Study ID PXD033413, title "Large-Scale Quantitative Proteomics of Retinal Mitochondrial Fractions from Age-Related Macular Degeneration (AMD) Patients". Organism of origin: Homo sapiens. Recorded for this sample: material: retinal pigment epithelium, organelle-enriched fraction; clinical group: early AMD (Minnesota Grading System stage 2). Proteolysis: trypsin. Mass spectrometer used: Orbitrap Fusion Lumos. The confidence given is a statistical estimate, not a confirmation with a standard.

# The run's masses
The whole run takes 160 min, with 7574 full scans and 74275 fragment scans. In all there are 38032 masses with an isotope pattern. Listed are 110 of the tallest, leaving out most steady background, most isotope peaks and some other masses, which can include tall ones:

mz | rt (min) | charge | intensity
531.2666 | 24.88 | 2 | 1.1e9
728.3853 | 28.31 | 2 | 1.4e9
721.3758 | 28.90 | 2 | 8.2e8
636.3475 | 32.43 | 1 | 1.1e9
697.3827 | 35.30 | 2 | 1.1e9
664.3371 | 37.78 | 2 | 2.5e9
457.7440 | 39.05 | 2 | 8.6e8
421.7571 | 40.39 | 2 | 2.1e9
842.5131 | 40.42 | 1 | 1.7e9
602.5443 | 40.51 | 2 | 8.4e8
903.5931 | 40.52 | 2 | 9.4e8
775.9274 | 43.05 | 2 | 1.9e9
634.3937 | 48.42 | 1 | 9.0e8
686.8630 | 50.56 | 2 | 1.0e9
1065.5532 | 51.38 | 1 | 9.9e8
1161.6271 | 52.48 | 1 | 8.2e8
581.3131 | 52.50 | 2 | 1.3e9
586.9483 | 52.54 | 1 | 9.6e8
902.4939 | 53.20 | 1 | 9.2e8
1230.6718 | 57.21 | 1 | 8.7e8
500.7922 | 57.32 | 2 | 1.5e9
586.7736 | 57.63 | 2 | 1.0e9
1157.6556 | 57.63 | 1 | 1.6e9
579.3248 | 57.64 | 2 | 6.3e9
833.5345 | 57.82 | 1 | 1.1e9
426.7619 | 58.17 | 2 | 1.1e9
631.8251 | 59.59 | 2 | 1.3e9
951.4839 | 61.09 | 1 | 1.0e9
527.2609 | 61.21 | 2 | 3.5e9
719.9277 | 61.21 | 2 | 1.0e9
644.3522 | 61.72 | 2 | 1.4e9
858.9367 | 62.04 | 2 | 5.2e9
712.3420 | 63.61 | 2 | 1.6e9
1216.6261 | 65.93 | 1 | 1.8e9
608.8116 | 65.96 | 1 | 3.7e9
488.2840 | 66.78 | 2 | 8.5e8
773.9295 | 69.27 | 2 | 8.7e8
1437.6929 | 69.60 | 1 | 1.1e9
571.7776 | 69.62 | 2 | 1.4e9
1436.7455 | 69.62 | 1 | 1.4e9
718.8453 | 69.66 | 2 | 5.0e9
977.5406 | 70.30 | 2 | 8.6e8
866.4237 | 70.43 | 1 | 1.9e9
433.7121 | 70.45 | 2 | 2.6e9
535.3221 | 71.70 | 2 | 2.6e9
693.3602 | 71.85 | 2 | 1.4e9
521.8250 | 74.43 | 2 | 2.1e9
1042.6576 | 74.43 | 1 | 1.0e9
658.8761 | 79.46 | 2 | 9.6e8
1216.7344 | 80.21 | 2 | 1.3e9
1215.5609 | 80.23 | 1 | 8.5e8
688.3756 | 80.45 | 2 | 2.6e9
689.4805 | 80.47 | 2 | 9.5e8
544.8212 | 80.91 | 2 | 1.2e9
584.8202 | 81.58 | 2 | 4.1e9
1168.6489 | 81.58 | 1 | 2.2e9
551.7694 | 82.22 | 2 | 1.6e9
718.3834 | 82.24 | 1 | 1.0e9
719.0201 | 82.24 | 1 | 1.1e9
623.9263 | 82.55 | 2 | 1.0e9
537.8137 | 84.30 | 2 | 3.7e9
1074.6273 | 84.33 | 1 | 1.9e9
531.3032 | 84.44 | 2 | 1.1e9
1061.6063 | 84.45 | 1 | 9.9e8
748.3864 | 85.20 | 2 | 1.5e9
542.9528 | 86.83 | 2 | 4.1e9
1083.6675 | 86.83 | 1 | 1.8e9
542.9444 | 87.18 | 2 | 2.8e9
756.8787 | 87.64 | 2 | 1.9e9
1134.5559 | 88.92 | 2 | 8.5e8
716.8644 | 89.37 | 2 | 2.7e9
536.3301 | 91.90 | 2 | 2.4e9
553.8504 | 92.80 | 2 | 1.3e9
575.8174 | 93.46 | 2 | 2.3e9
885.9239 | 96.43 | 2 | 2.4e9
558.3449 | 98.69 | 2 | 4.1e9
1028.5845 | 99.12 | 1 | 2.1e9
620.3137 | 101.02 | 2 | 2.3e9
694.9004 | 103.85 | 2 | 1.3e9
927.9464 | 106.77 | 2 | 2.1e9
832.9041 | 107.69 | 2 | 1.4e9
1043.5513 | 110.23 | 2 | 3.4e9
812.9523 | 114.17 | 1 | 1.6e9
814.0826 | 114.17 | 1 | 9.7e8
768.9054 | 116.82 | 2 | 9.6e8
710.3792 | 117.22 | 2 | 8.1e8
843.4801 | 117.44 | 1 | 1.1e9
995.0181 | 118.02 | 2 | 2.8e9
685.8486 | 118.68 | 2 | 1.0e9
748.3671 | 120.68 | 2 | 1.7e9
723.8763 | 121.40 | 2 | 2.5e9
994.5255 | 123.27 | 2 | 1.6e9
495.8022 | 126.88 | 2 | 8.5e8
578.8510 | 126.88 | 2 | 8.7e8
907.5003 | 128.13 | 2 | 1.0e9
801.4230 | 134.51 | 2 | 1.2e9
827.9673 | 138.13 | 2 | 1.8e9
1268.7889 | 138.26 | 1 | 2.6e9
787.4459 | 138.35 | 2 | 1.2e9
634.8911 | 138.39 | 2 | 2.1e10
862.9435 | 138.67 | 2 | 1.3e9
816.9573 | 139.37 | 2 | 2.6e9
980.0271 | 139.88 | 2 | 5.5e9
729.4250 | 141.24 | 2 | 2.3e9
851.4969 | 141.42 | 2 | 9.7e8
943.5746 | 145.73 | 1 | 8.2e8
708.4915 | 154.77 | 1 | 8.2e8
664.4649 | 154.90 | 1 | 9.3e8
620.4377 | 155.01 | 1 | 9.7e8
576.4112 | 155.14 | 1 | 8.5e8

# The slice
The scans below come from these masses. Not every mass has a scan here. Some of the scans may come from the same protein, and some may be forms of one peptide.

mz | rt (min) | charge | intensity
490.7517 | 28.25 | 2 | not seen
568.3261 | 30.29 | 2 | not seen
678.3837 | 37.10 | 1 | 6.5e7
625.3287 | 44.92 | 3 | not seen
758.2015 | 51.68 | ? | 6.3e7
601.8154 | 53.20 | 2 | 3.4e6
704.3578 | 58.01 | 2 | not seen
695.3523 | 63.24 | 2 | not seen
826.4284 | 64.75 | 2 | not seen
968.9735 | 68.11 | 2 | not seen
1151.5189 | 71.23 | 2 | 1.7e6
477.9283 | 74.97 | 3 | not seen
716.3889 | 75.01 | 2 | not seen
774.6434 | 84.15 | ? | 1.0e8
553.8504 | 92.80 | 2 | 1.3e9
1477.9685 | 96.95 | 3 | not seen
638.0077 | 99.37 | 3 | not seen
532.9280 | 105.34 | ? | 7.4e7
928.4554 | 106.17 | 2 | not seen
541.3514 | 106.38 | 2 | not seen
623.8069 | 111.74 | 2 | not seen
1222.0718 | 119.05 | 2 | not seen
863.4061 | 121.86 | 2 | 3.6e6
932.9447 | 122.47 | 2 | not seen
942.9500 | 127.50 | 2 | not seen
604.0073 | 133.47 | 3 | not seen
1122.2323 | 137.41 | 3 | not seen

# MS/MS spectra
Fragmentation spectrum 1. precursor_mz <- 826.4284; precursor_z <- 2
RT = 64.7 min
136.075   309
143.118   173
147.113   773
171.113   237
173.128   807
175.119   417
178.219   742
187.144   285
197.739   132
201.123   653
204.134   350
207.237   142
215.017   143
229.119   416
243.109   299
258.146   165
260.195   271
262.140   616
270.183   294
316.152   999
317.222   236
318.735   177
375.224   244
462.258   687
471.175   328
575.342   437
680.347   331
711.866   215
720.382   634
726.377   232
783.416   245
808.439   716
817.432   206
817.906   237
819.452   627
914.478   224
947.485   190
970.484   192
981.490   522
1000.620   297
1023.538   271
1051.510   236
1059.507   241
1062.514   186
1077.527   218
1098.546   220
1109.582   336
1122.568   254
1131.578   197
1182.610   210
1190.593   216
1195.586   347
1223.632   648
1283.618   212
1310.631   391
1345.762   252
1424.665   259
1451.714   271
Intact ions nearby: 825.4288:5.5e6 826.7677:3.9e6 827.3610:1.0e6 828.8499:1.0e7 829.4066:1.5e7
Annotated peaks:
147.11,y1 +K
262.14,y2 +D
375.22,y3 +L
462.26,y4 +S
575.34,y5 +L
981.49,y8 +NEY
1109.58,y9 +K
1223.63,y10 +N
726.38,y12^2 +DL
201.12,b2 +SL
316.15,b3 +D
1077.53,b9
1190.59,b10 +L
720.38,y6-H2O
1059.51,b9-H2O
173.13,a2
817.43,parent-H2O^2
817.91,parent-NH3^2
229.12,int LD
136.08,Imm-Y
Putative peptide: SLDLNKNEYLSLDK, probability 0.99
Protein: Protein Aster-C (GRAMD1C, Q8IYS0)

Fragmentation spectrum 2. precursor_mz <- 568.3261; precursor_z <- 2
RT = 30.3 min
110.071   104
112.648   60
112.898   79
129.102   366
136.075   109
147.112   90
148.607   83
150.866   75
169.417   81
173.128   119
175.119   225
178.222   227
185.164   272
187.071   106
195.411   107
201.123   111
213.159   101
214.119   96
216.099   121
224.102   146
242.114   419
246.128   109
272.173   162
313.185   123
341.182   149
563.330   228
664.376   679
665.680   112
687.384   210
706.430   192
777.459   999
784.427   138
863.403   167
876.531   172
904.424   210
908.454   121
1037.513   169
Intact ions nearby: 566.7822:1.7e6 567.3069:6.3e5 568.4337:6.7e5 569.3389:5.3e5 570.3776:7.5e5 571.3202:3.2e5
Annotated peaks:
175.12,y1 +R
272.17,y2 +P
563.33,y4 +YK
664.38,y5 +T
777.46,y6 +L
876.53,y7 +V
242.11,b3-H2O
341.18,b4-H2O
173.13,int TV-CO
185.16,int VL-CO
201.12,int TV
213.16,int VL
136.08,Imm-Y
Putative peptide: GTTVLTYKPR, probability 0.99
Protein: Intermembrane lipid transfer protein VPS13D (VPS13D, Q5THJ4)

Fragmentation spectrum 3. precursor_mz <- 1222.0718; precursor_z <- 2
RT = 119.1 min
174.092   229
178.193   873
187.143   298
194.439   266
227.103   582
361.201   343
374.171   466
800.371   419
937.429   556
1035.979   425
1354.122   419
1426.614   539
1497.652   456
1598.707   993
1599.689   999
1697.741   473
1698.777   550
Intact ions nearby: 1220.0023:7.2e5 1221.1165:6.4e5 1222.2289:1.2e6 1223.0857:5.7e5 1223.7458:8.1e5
Annotated peaks:
361.20,y2 +WR
800.37,y5 +YFE
937.43,y6 +H
1426.61,y10
1497.65,y11 +A
1598.71,y12 +T
1697.74,y13 +V
1035.98,y16^2 +PEF
187.14,a2
227.10,int PE
374.17,int PEF
Putative peptide: TLGTPEFVTATEC[Carbamidomethyl]VHYFEWR, probability 0.90
Protein: Cation-independent mannose-6-phosphate receptor (IGF2R, P11717)

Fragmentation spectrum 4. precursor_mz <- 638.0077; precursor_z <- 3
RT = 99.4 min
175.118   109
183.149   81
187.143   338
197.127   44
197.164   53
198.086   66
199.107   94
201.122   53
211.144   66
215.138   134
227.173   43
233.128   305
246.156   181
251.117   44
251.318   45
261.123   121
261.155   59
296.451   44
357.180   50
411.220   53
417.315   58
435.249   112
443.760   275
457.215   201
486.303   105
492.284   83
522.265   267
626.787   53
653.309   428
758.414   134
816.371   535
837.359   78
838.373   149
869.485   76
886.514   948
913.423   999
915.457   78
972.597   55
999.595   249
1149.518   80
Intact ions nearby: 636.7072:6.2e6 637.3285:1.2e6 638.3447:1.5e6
Annotated peaks:
175.12,y1 +R
246.16,y2 +A
522.27,y4 +FE
653.31,y5 +M
816.37,y6 +Y
913.42,y7 +P
457.22,y7^2
886.51,b7
443.76,b7^2
999.60,b8 +I
869.49,b7-NH3
435.25,b7-NH3^2
183.15,int PL-CO
211.14,int PL
233.13,int PY-CO
261.12,int PY
Putative peptide: KLRPLYDIPYMFEAR, probability 0.99
Protein: Staphylococcal nuclease domain-containing protein 1 (SND1, Q7KZF4)

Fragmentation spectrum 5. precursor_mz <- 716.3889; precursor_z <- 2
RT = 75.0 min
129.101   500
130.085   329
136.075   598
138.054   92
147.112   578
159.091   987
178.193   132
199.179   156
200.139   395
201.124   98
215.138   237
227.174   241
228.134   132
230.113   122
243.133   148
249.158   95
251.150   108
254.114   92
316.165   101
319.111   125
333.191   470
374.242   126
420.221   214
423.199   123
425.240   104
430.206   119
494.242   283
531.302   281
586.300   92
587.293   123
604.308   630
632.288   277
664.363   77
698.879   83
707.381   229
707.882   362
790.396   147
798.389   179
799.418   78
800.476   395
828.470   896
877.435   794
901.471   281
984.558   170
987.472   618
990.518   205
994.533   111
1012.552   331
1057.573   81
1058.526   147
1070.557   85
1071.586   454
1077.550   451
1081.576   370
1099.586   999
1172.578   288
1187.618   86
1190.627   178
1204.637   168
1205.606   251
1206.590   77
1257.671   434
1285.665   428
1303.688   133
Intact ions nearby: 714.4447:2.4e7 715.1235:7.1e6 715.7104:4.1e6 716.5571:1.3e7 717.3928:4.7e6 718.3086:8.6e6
Annotated peaks:
147.11,y1 +K
333.19,y2 +W
420.22,y3 +S
604.31,y5 +PS
901.47,y8 +PSL
1057.57,y9 +R
1204.64,y10 +F
228.13,b2 +NL
531.30,b4 +FR
828.47,b7 +PSL
1012.55,b9 +PS
1099.59,b10 +S
1285.67,b11 +W
129.10,y1-H2O
130.09,y1-NH3
316.17,y2-NH3
586.30,y5-H2O
1187.62,y10-NH3
994.53,b9-H2O
1081.58,b10-H2O
200.14,a2
800.48,a7
984.56,a9
1071.59,a10
1257.67,a11
707.38,parent-H2O^2
707.88,parent-NH3^2
201.12,int SL
159.09,Imm-W
Putative peptide: NLFRPSLPSSWK, probability 0.99
Protein: GDH/6PGL endoplasmic bifunctional protein (H6PD, O95479)

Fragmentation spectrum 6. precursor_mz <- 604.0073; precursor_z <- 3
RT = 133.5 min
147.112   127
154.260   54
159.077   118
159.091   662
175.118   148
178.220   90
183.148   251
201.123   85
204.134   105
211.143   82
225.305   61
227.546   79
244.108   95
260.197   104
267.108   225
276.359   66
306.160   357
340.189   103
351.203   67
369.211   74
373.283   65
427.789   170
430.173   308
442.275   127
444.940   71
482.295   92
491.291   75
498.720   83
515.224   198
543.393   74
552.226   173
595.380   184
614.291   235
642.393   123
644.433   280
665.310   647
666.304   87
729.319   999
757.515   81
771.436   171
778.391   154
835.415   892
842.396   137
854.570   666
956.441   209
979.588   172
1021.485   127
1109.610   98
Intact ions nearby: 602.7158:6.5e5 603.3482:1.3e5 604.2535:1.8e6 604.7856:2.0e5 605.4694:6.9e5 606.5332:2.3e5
Annotated peaks:
147.11,y1 +K
260.20,y2 +L
373.28,y3 +I
644.43,y6 +TGI
757.52,y7 +L
854.57,y8 +P
427.79,y8^2
267.11,b2 +HE
515.22,b4 +TF
614.29,b5 +V
729.32,b6 +D
842.40,b7 +I
956.44,b8 +N
369.21,int PLTG
482.30,int PLTGI
595.38,int PLTGII
Putative peptide: HETFVDINPLTGIILK, probability 0.99
Protein: Lysosome membrane protein 2 (SCARB2, Q14108)

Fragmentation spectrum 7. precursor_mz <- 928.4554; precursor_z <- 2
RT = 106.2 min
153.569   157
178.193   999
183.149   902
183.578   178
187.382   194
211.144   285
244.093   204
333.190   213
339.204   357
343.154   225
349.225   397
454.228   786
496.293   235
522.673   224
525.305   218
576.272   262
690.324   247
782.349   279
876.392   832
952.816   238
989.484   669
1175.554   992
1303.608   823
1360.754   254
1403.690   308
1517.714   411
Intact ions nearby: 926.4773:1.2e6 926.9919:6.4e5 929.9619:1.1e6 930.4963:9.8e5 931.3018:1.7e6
Annotated peaks:
333.19,y3 +ASR
576.27,y5 +QD
690.32,y6 +N
876.39,y7 +W
989.48,y8 +L
1175.55,y9 +W
1303.61,y10 +Q
1517.71,y12 +DV
211.14,b2 +PI
339.20,b3 +Q
454.23,b4 +D
183.15,a2
244.09,int QD
Putative peptide: PIQDVQWLWNQDASR, probability 0.99
Protein: WD repeat-containing protein 11 (WDR11, Q9BZH6)

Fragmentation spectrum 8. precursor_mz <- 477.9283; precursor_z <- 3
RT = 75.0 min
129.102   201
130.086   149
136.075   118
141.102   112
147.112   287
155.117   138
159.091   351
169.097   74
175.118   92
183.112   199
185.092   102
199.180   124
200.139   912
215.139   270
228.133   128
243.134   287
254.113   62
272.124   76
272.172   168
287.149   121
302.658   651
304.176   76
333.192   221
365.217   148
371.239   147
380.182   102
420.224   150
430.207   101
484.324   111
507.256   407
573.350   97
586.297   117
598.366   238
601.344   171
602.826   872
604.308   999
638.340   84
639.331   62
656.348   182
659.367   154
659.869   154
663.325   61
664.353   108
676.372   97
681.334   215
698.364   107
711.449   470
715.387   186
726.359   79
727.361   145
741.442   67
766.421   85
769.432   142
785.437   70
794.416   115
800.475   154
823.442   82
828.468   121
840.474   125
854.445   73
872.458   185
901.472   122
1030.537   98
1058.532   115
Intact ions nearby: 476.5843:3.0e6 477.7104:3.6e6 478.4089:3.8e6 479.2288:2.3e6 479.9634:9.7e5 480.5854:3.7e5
The same neutral mass as scan 5, in a different charge state and at about the same time. Shared peaks include that scan's b2, b7, y1, y2, y3, y5 and y8.
Annotated peaks:
147.11,y1 +K
333.19,y2 +W
420.22,y3 +S
507.26,y4 +S
604.31,y5 +P
302.66,y5^2
901.47,y8 +PSL
602.83,y10^2 +FR
659.37,y11^2 +L
228.13,b2 +NL
715.39,b6
828.47,b7 +L
129.10,y1-H2O
130.09,y1-NH3
586.30,y5-H2O
698.36,b6-NH3
200.14,a2
800.48,a7
185.09,int PS
254.11,int PSS-H2O
272.12,int PSS
304.18,int FR
159.09,Imm-W
659.87,y11^2 iso1
Putative peptide: NLFRPSLPSSWK, probability 0.99
Protein: GDH/6PGL endoplasmic bifunctional protein (H6PD, O95479)
Likely also present: LELNIVPR [z=2] - y1 175.12, b2 243.13, y2 272.17, y3 371.24, y4 484.32, y5 598.37, y6 711.45

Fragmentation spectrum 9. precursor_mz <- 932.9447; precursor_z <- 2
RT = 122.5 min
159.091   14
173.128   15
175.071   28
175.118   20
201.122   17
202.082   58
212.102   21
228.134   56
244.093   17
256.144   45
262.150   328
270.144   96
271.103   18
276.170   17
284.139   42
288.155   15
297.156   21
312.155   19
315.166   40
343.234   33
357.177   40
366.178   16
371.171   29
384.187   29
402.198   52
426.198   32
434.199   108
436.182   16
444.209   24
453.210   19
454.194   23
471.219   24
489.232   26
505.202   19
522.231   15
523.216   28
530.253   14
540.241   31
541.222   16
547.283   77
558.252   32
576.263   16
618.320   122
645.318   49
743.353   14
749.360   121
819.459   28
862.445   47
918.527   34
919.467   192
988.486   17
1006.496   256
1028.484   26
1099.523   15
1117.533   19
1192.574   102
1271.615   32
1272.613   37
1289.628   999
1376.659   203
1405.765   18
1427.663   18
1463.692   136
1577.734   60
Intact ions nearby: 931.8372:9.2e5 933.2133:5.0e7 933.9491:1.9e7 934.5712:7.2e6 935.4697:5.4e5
Annotated peaks:
175.12,y1 +R
262.15,y2 +S
988.49,y9
1376.66,y12 +M[Oxidation]LQ
489.23,b4
749.36,b6 +M[Oxidation]L
1099.52,y10-NH3
471.22,b4-H2O
Putative peptide: LYPDM[Oxidation]LQSSSQLSHSR, probability 0.90
Protein: Voltage-gated inwardly rectifying potassium channel KCNH7 (KCNH7, Q9NS40)

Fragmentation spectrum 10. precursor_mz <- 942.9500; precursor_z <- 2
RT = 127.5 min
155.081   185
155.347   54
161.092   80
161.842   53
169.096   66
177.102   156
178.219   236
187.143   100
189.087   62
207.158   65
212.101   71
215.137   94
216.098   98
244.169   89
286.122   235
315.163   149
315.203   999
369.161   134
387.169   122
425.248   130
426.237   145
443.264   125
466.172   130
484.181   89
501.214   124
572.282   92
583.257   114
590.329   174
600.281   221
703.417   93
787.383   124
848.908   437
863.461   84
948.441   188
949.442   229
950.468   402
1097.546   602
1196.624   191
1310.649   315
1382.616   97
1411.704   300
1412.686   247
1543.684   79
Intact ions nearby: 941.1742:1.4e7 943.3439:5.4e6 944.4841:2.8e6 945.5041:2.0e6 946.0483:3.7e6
Annotated peaks:
315.20,y3 +PAK
443.26,y4 +Q
590.33,y5 +F
703.42,y6 +I
863.46,y7 +C[Carbamidomethyl]
950.47,y8 +S
1097.55,y9 +F
1196.62,y10 +V
1310.65,y11 +N
1411.70,y12 +T
848.91,y15^2 +PGM
189.09,b2 +TS
425.25,y4-H2O
426.24,y4-NH3
161.09,a2
155.08,int PG
169.10,int PA
216.10,int TN
286.12,int PGM
387.17,int PGMT
501.21,int PGMTN
600.28,int PGMTNV
Putative peptide: TSPGMTNVFSC[Carbamidomethyl]IFQPAK, probability 0.99
Protein: Intermembrane lipid transfer protein VPS13D (VPS13D, Q5THJ4)

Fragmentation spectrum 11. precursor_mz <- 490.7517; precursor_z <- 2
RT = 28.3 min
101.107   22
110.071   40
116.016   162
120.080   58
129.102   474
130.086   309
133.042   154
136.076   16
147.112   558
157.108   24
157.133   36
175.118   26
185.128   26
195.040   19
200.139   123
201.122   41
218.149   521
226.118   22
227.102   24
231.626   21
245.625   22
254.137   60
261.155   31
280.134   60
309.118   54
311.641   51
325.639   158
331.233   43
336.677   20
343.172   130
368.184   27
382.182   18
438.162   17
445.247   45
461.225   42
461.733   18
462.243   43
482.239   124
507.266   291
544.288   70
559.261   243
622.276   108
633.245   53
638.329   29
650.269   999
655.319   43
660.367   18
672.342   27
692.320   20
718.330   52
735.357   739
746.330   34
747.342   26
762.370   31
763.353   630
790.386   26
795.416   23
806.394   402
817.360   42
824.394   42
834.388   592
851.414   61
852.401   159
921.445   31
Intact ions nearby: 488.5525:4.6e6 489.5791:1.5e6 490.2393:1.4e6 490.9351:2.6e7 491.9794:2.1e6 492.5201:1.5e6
Annotated peaks:
147.11,y1 +K
218.15,y2 +A
331.23,y3 +I
638.33,y5 +FC[Carbamidomethyl]
824.39,y7 +GE
343.17,b3 +RGE
245.63,b4^2 +F
650.27,b5 +C[Carbamidomethyl]
325.64,b5^2
763.35,b6 +I
382.18,b6^2
834.39,b7 +A
129.10,y1-H2O
130.09,y1-NH3
200.14,y2-H2O
201.12,y2-NH3
633.25,b5-NH3
746.33,b6-NH3
817.36,b7-NH3
622.28,a5
735.36,a6
806.39,a7
482.24,parent-NH3^2
157.13,int IA-CO
185.13,int IA
101.11,Imm-K
120.08,Imm-F
133.04,Imm-C(cam)
Putative peptide: RGEFC[Carbamidomethyl]IAK, probability 0.99
Protein: Staphylococcal nuclease domain-containing protein 1 (SND1, Q7KZF4)

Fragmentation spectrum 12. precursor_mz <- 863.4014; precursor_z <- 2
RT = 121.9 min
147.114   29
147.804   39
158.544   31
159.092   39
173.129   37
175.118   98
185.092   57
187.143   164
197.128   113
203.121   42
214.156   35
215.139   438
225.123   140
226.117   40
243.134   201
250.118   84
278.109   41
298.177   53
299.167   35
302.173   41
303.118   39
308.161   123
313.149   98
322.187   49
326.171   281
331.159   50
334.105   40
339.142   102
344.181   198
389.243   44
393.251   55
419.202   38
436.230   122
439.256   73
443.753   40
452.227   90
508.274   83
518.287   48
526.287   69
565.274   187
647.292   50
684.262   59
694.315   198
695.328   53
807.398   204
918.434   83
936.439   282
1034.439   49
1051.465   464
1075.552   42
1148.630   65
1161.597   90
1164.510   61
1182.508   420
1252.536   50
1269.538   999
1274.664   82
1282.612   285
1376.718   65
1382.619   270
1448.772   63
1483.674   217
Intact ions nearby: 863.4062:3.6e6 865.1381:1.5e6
Annotated peaks:
175.12,y1 +R
322.19,y2 +F
436.23,y3 +N
565.27,y4 +E
694.32,y5 +E
807.40,y6 +L
936.44,y7 +E
1051.47,y8 +D
1182.51,y9 +M
1269.54,y10 +S
1382.62,y11 +L
1483.67,y12 +T
243.13,b2 +EL
344.18,b3 +T
419.20,y3-NH3
918.43,y7-H2O
1034.44,y8-NH3
1164.51,y9-H2O
225.12,b2-H2O
326.17,b3-H2O
439.26,b4-H2O
526.29,b5-H2O
215.14,a2
302.17,int TLS
334.11,int SMD
Putative peptide: ELTLSMDELEENFR, probability 0.99
Protein: Intermembrane lipid transfer protein VPS13D (VPS13D, Q5THJ4)

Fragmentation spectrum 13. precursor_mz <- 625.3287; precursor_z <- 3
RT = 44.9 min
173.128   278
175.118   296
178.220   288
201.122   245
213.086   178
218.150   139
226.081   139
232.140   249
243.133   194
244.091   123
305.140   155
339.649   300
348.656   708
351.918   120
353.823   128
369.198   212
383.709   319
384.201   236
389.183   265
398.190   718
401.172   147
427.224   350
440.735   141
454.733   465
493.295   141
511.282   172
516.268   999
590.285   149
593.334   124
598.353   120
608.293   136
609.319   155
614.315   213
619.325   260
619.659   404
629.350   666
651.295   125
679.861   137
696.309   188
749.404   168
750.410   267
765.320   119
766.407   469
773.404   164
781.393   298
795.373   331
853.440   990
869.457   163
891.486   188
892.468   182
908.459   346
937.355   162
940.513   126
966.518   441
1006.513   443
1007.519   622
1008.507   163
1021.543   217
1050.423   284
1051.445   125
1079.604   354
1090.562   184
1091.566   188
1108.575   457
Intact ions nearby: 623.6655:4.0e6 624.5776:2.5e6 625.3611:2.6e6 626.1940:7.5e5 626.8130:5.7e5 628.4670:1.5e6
Annotated peaks:
175.12,y1 +R
232.14,y2 +G
369.20,y3 +H
516.27,y4 +F
629.35,y5 +I
766.41,y6 +H
383.71,y6^2
853.44,y7 +S
427.22,y7^2
966.52,y8 +L
1079.60,y9 +L
401.17,b3 +ERD
305.14,b5^2 +AH
696.31,b6 +S
348.66,b6^2
795.37,b7 +V
398.19,b7^2
908.46,b8 +L
454.73,b8^2
1021.54,b9 +L
1108.58,b10 +S
679.86,b12^2 +HI
339.65,b6-H2O^2
389.18,b7-H2O^2
1090.56,b10-H2O
614.32,b11-H2O^2
619.33,parent-H2O^3
619.66,parent-NH3^3
173.13,int LS-CO
201.12,int LS
1091.57,b10-H2O iso1
Putative peptide: ERDAHSVLLSHIFHGR, probability 0.99
Protein: GDH/6PGL endoplasmic bifunctional protein (H6PD, O95479)

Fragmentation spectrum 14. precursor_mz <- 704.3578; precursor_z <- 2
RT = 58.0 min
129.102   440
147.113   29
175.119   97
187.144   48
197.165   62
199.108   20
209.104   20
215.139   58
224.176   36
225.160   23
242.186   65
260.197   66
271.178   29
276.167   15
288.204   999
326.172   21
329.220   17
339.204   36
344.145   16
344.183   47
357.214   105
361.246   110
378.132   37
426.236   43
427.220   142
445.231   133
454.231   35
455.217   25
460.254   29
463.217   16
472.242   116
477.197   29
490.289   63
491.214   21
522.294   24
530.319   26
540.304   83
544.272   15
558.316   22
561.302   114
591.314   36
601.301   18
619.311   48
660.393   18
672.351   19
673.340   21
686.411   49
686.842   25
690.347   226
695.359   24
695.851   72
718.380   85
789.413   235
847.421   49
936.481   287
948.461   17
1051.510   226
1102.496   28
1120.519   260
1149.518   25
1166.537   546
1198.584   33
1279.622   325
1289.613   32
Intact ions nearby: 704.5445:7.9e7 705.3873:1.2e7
Annotated peaks:
175.12,y1 +R
288.20,y2 +I
460.25,y4 +GD
561.30,y5 +T
690.35,y6 +E
789.41,y7 +V
936.48,y8 +F
1051.51,y9 +D
1166.54,y10 +D
1279.62,y11 +L
242.19,b2 +KL
357.21,b3 +D
472.24,b4 +D
619.31,b5 +F
718.38,b6 +V
847.42,b7 +E
1120.52,b10 +TGD
271.18,y2-NH3
544.27,y5-NH3
1149.52,y10-NH3
224.18,b2-H2O
225.16,b2-NH3
339.20,b3-H2O
454.23,b4-H2O
455.22,b4-NH3
601.30,b5-H2O
329.22,a3
591.31,a5
695.36,parent-H2O^2
695.85,parent-NH3^2
344.15,int LDD
378.13,int DDF
477.20,int DDFV
491.21,int LDDF
Putative peptide: KLDDFVETGDIR, probability 0.99
Protein: Lysosome membrane protein 2 (SCARB2, Q14108)

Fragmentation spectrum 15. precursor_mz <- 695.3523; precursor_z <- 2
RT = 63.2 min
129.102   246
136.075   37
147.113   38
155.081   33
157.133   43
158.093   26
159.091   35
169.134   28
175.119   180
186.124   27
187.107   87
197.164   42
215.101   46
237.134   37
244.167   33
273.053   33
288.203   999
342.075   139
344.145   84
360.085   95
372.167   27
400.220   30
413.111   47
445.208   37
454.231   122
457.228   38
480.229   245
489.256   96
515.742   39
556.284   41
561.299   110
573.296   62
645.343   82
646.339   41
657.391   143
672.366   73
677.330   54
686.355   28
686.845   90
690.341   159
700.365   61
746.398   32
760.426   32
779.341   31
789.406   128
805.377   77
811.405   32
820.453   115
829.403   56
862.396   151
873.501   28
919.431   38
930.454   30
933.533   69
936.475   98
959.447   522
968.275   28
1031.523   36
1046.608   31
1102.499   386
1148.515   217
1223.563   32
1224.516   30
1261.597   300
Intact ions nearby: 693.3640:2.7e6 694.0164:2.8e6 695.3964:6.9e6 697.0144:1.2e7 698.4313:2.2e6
Annotated peaks:
175.12,y1 +R
288.20,y2 +I
561.30,y5 +TGD
690.34,y6 +E
789.41,y7 +V
936.48,y8 +F
1148.52,y10 +DD[Dehydrated]
1261.60,y11 +L
454.23,b4
700.37,b6 +FV
829.40,b7 +E
930.45,b8 +T
1102.50,b10 +GD
158.09,y1-NH3
811.41,b7-H2O
672.37,a6
686.36,parent-H2O^2
686.85,parent-NH3^2
Putative peptide: KLDD[Dehydrated]FVETGDIR, probability 0.45 or KLD[Dehydrated]DFVETGDIR, probability 0.45
The site of the modification is ambiguous.
Protein: Lysosome membrane protein 2 (SCARB2, Q14108)

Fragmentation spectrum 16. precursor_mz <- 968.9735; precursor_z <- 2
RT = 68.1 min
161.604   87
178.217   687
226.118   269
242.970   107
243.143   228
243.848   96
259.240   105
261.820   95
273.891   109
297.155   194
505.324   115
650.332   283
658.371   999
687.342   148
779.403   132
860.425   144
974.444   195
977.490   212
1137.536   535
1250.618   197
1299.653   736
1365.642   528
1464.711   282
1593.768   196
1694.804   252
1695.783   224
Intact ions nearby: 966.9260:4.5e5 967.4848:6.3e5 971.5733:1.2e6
Annotated peaks:
658.37,y5
860.43,y7 +SD
1137.54,y9 +YN
1250.62,y10 +I
1365.64,y11 +D
1464.71,y12 +V
1593.77,y13 +E
1694.80,y14 +T
243.14,b2 +NK
226.12,b2-NH3
Putative peptide: NKTEVDIYNSDPLIC[Carbamidomethyl]R, probability 0.99
Protein: Monoglyceride lipase (MGLL, Q99685)

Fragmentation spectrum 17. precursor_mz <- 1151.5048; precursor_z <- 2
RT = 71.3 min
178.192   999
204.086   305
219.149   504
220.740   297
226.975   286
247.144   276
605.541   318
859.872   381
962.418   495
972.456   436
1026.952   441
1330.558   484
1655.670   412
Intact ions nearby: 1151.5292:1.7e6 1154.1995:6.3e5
Annotated peaks:
1330.56,y11
1655.67,y14 +GMH
247.14,b2 +FV
972.46,b9
1026.95,b18-NH3^2
219.15,a2
Putative peptide: FVSAIEGMHPNQEDHETFVD, probability 0.60
Protein: Lysosome membrane protein 2 (SCARB2, Q14108), if the peptide is right

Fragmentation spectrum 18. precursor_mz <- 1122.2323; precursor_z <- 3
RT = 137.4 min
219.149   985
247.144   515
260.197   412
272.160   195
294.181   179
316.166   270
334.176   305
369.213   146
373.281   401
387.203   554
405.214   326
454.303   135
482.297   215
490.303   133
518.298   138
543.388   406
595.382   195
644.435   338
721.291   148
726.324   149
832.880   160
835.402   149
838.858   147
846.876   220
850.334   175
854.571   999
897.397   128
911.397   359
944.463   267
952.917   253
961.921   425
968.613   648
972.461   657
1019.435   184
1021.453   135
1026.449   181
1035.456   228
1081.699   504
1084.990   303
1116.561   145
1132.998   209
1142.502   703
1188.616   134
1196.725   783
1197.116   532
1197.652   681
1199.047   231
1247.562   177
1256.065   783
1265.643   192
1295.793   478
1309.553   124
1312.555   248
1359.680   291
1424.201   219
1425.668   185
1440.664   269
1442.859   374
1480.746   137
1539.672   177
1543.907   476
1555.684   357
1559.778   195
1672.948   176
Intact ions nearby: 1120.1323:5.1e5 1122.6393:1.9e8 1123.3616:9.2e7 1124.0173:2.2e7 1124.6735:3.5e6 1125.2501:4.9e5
Relative to scan 6, this peptide measures about 1554.67 Da heavier. Shared peaks include scan 6's y2, y3, y6 and y8.
Annotated peaks:
260.20,y2 +LK
373.28,y3 +I
543.39,y5 +GI
644.44,y6 +T
854.57,y8 +PL
968.61,y9 +N
1081.70,y10 +I
1196.73,y11 +D
1295.79,y12 +V
1442.86,y13 +F
1543.91,y14 +T
1672.95,y15 +E
1197.12,y21^2
1265.64,y22^2 +H
1359.68,y24^2 +GM
1424.20,y25^2 +E
1480.75,y26^2 +I
1559.78,y28^2 +SA
247.14,b2 +FV
334.18,b3 +S
405.21,b4 +A
518.30,b5 +I
835.40,b8 +EGM
972.46,b9 +H
1440.66,b13
1555.68,b14 +D
846.88,b15^2 +H
911.40,b16^2 +E
961.92,b17^2 +T
1035.46,b18^2 +F
1084.99,b19^2 +V
1142.50,b20^2 +D
1199.05,b21^2 +I
1256.07,b22^2 +N
1188.62,y21-NH3^2
316.17,b3-H2O
387.20,b4-H2O
952.92,b17-H2O^2
1026.45,b18-H2O^2
1247.56,b22-NH3^2
219.15,a2
490.30,a5
944.46,a9
1116.56,parent-NH3^3
272.16,int SAI
369.21,int PLTG
482.30,int PLTGI
595.38,int PLTGII
721.29,int PNQEDH
Putative peptide: FVSAIEGMHPNQEDHETFVDINPLTGIILK, probability 0.99
Protein: Lysosome membrane protein 2 (SCARB2, Q14108)

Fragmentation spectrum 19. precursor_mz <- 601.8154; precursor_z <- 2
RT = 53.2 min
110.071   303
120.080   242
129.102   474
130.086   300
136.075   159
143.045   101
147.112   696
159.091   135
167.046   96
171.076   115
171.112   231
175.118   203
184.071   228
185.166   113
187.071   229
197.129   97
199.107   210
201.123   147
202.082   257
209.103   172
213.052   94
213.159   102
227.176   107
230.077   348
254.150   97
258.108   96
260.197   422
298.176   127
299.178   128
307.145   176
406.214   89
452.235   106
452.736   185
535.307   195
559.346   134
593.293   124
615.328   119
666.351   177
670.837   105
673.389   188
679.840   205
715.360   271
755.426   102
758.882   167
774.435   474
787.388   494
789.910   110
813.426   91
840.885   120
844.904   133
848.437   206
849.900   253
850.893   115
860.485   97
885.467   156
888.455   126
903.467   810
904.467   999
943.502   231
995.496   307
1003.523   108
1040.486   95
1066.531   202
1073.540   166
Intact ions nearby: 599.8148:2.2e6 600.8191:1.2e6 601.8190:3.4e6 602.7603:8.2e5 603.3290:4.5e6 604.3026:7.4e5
Annotated peaks:
147.11,y1 +K
260.20,y2 +I
559.35,y5 +ADI
673.39,y6 +N
774.44,y7 +T
903.47,y8 +E
452.24,y8^2
187.07,b2 +EG
129.10,y1-H2O
130.09,y1-NH3
885.47,y8-H2O
Putative peptide: EGLETNADIIK, probability 0.99
Protein: Solute carrier organic anion transporter family member 1A2 (SLCO1A2, P46721)

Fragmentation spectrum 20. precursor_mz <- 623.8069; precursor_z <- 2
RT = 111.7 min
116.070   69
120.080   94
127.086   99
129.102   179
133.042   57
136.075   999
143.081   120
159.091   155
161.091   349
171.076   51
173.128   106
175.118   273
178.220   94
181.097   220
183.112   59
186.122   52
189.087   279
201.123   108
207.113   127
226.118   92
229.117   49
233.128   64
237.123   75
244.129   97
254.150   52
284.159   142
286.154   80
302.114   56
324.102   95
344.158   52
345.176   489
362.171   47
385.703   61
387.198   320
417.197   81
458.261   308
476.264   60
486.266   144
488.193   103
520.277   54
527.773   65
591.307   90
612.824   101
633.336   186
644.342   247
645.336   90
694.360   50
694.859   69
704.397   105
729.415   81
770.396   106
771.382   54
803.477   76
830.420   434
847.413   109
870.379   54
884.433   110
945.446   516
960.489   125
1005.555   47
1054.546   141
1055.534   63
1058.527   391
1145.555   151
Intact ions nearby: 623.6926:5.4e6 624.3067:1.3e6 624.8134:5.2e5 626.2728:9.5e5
Annotated peaks:
244.13,y2 +D[Dehydrated]K
345.18,y3 +T
458.26,y4 +I
644.34,y5 +W
830.42,y6 +W
945.45,y7 +D
1058.53,y8 +L
1145.56,y9 +S
189.09,b2 +TS
417.20,b4 +LD
129.10,y1-H2O
226.12,y2-H2O
171.08,b2-H2O
284.16,b3-H2O
884.43,b7-H2O
161.09,a2
173.13,int SL-CO
183.11,int SL-H2O
201.12,int SL
229.12,int LD
302.11,int DW
488.19,int DWW
159.09,Imm-W
Putative peptide: TSLDWWITD[Dehydrated]K, probability 0.85
Protein: Lysosome membrane protein 2 (SCARB2, Q14108)

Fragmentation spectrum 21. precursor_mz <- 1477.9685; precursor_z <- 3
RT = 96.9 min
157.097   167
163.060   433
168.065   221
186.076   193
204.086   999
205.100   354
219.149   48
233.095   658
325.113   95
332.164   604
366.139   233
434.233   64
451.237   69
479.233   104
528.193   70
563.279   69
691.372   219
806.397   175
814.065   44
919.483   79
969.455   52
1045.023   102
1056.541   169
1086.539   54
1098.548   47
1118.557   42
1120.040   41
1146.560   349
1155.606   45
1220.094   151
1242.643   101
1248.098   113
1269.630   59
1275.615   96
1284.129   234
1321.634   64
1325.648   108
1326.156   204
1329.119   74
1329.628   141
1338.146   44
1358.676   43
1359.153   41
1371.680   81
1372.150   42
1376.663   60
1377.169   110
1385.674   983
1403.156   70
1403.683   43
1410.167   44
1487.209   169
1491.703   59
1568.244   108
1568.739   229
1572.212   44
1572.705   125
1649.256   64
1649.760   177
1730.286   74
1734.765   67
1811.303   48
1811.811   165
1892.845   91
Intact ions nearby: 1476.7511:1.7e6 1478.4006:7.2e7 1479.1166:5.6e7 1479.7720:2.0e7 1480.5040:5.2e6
Annotated peaks:
434.23,y4
563.28,y5 +E
691.37,y6 +K
919.48,y8 +ID
1056.54,y9 +H
1155.61,y10 +V
1242.64,y11 +S
1371.68,y12 +E
1045.02,y18^2
1118.56,y19^2 +F
233.10,b2 +TM
332.16,b3 +V
479.23,b4 +F
806.40,b7 +PVM
969.46,b8 +Y
451.24,y8-H2O^2
205.10,a2
168.07,HexNAc-2H2O
186.08,HexNAc-H2O
204.09,HexNAc
366.14,HexHexNAc
528.19,Hex2HexNAc
1284.13,Y0^2
1385.67,Y1^2
1487.21,Y2^2
1568.24,Y3^2
1649.26,Y4^2
1730.29,Y5^2
1568.74,Y3^2 iso1
1649.76,Y4^2 iso1
Putative peptide: TMVFPVMYLN[Glycan:HexNAc2Hex9]ESVHIDKETASR, probability 0.90
Protein: Lysosome membrane protein 2 (SCARB2, Q14108)

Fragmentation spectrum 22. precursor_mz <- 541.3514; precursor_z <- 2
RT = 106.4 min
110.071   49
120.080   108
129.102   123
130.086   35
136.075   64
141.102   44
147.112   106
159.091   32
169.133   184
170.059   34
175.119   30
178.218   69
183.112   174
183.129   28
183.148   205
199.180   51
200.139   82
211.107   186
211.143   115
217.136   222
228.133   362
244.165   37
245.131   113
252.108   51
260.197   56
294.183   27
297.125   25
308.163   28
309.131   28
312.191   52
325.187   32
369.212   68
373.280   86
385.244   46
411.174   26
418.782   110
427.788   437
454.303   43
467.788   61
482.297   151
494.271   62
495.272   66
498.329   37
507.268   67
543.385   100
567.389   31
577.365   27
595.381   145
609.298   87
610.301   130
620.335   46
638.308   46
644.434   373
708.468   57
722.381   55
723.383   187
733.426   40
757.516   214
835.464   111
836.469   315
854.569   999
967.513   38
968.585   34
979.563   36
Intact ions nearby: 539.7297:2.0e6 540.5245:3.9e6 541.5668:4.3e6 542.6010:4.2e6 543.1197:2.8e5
Against scan 6, the neutral mass is about 728.31 Da lighter. Recurring here: scan 6's y1, y2, y3, y6, y7, y8 and y8^2. Moved by the same mass: scan 6's b8 to 228.13 (b2 here).
Annotated peaks:
147.11,y1 +K
260.20,y2 +L
373.28,y3 +I
543.39,y5 +GI
644.43,y6 +T
757.52,y7 +L
854.57,y8 +P
427.79,y8^2
228.13,b2 +IN
325.19,b3 +P
129.10,y1-H2O
130.09,y1-NH3
418.78,y8-H2O^2
211.11,b2-NH3
308.16,b3-NH3
200.14,a2
183.15,int PL-CO
211.14,int PL
294.18,int PLT-H2O
312.19,int PLT
369.21,int PLTG
385.24,int LTGI
482.30,int PLTGI
595.38,int PLTGII
Putative peptide: INPLTGIILK, probability 0.99
Protein: Lysosome membrane protein 2 (SCARB2, Q14108)

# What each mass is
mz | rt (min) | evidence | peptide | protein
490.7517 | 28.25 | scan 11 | RGEFC[Carbamidomethyl]IAK | SND1
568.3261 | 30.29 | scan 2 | GTTVLTYKPR | VPS13D
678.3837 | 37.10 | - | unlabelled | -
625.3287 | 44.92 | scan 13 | ERDAHSVLLSHIFHGR | H6PD
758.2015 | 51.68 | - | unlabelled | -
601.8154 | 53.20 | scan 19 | EGLETNADIIK | SLCO1A2
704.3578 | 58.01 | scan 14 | KLDDFVETGDIR | SCARB2
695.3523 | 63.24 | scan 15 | KLDD[Dehydrated]FVETGDIR (site uncertain) | SCARB2
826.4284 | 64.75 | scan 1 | SLDLNKNEYLSLDK | GRAMD1C
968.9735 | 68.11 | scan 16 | NKTEVDIYNSDPLIC[Carbamidomethyl]R | MGLL
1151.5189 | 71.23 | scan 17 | FVSAIEGMHPNQEDHETFVD (uncertain) | SCARB2, if the peptide is right
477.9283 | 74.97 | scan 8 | NLFRPSLPSSWK | H6PD
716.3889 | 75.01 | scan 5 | NLFRPSLPSSWK | H6PD
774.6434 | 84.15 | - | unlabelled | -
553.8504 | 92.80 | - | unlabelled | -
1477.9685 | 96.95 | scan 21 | TMVFPVMYLN[Glycan:HexNAc2Hex9]ESVHIDKETASR | SCARB2
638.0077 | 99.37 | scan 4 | KLRPLYDIPYMFEAR | SND1
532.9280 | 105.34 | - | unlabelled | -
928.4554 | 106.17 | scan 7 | PIQDVQWLWNQDASR | WDR11
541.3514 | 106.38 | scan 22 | INPLTGIILK | SCARB2
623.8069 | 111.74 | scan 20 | TSLDWWITD[Dehydrated]K | SCARB2
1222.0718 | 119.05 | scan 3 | TLGTPEFVTATEC[Carbamidomethyl]VHYFEWR | IGF2R
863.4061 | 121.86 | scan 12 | ELTLSMDELEENFR | VPS13D
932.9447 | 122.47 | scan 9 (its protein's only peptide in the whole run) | LYPDM[Oxidation]LQSSSQLSHSR | KCNH7 (rests on one peptide)
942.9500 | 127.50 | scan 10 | TSPGMTNVFSC[Carbamidomethyl]IFQPAK | VPS13D
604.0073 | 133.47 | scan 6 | HETFVDINPLTGIILK | SCARB2
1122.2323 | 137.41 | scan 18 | FVSAIEGMHPNQEDHETFVDINPLTGIILK | SCARB2

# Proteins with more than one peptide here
- Scans 2, 10 and 12: 3 peptides of Intermembrane lipid transfer protein VPS13D (VPS13D, Q5THJ4). These scans cover residues 1302-1315, 2351-2367 and 2493-2502 of its 4388 residues.
- Scans 4 and 11: 2 peptides of Staphylococcal nuclease domain-containing protein 1 (SND1, Q7KZF4). These scans cover residues 389-403 and 732-739 of its 910 residues.
- Scans 5, 8 and 13: 2 peptides of GDH/6PGL endoplasmic bifunctional protein (H6PD, O95479). These scans cover residues 417-428 and 454-469 of its 791 residues.
- Scans 6, 14, 15, 18, 20, 21 and 22: 6 peptides of Lysosome membrane protein 2 (SCARB2, Q14108). These scans cover residues 235-244, 349-378 and 391-424 of its 478 residues. Scan 17 may belong here too.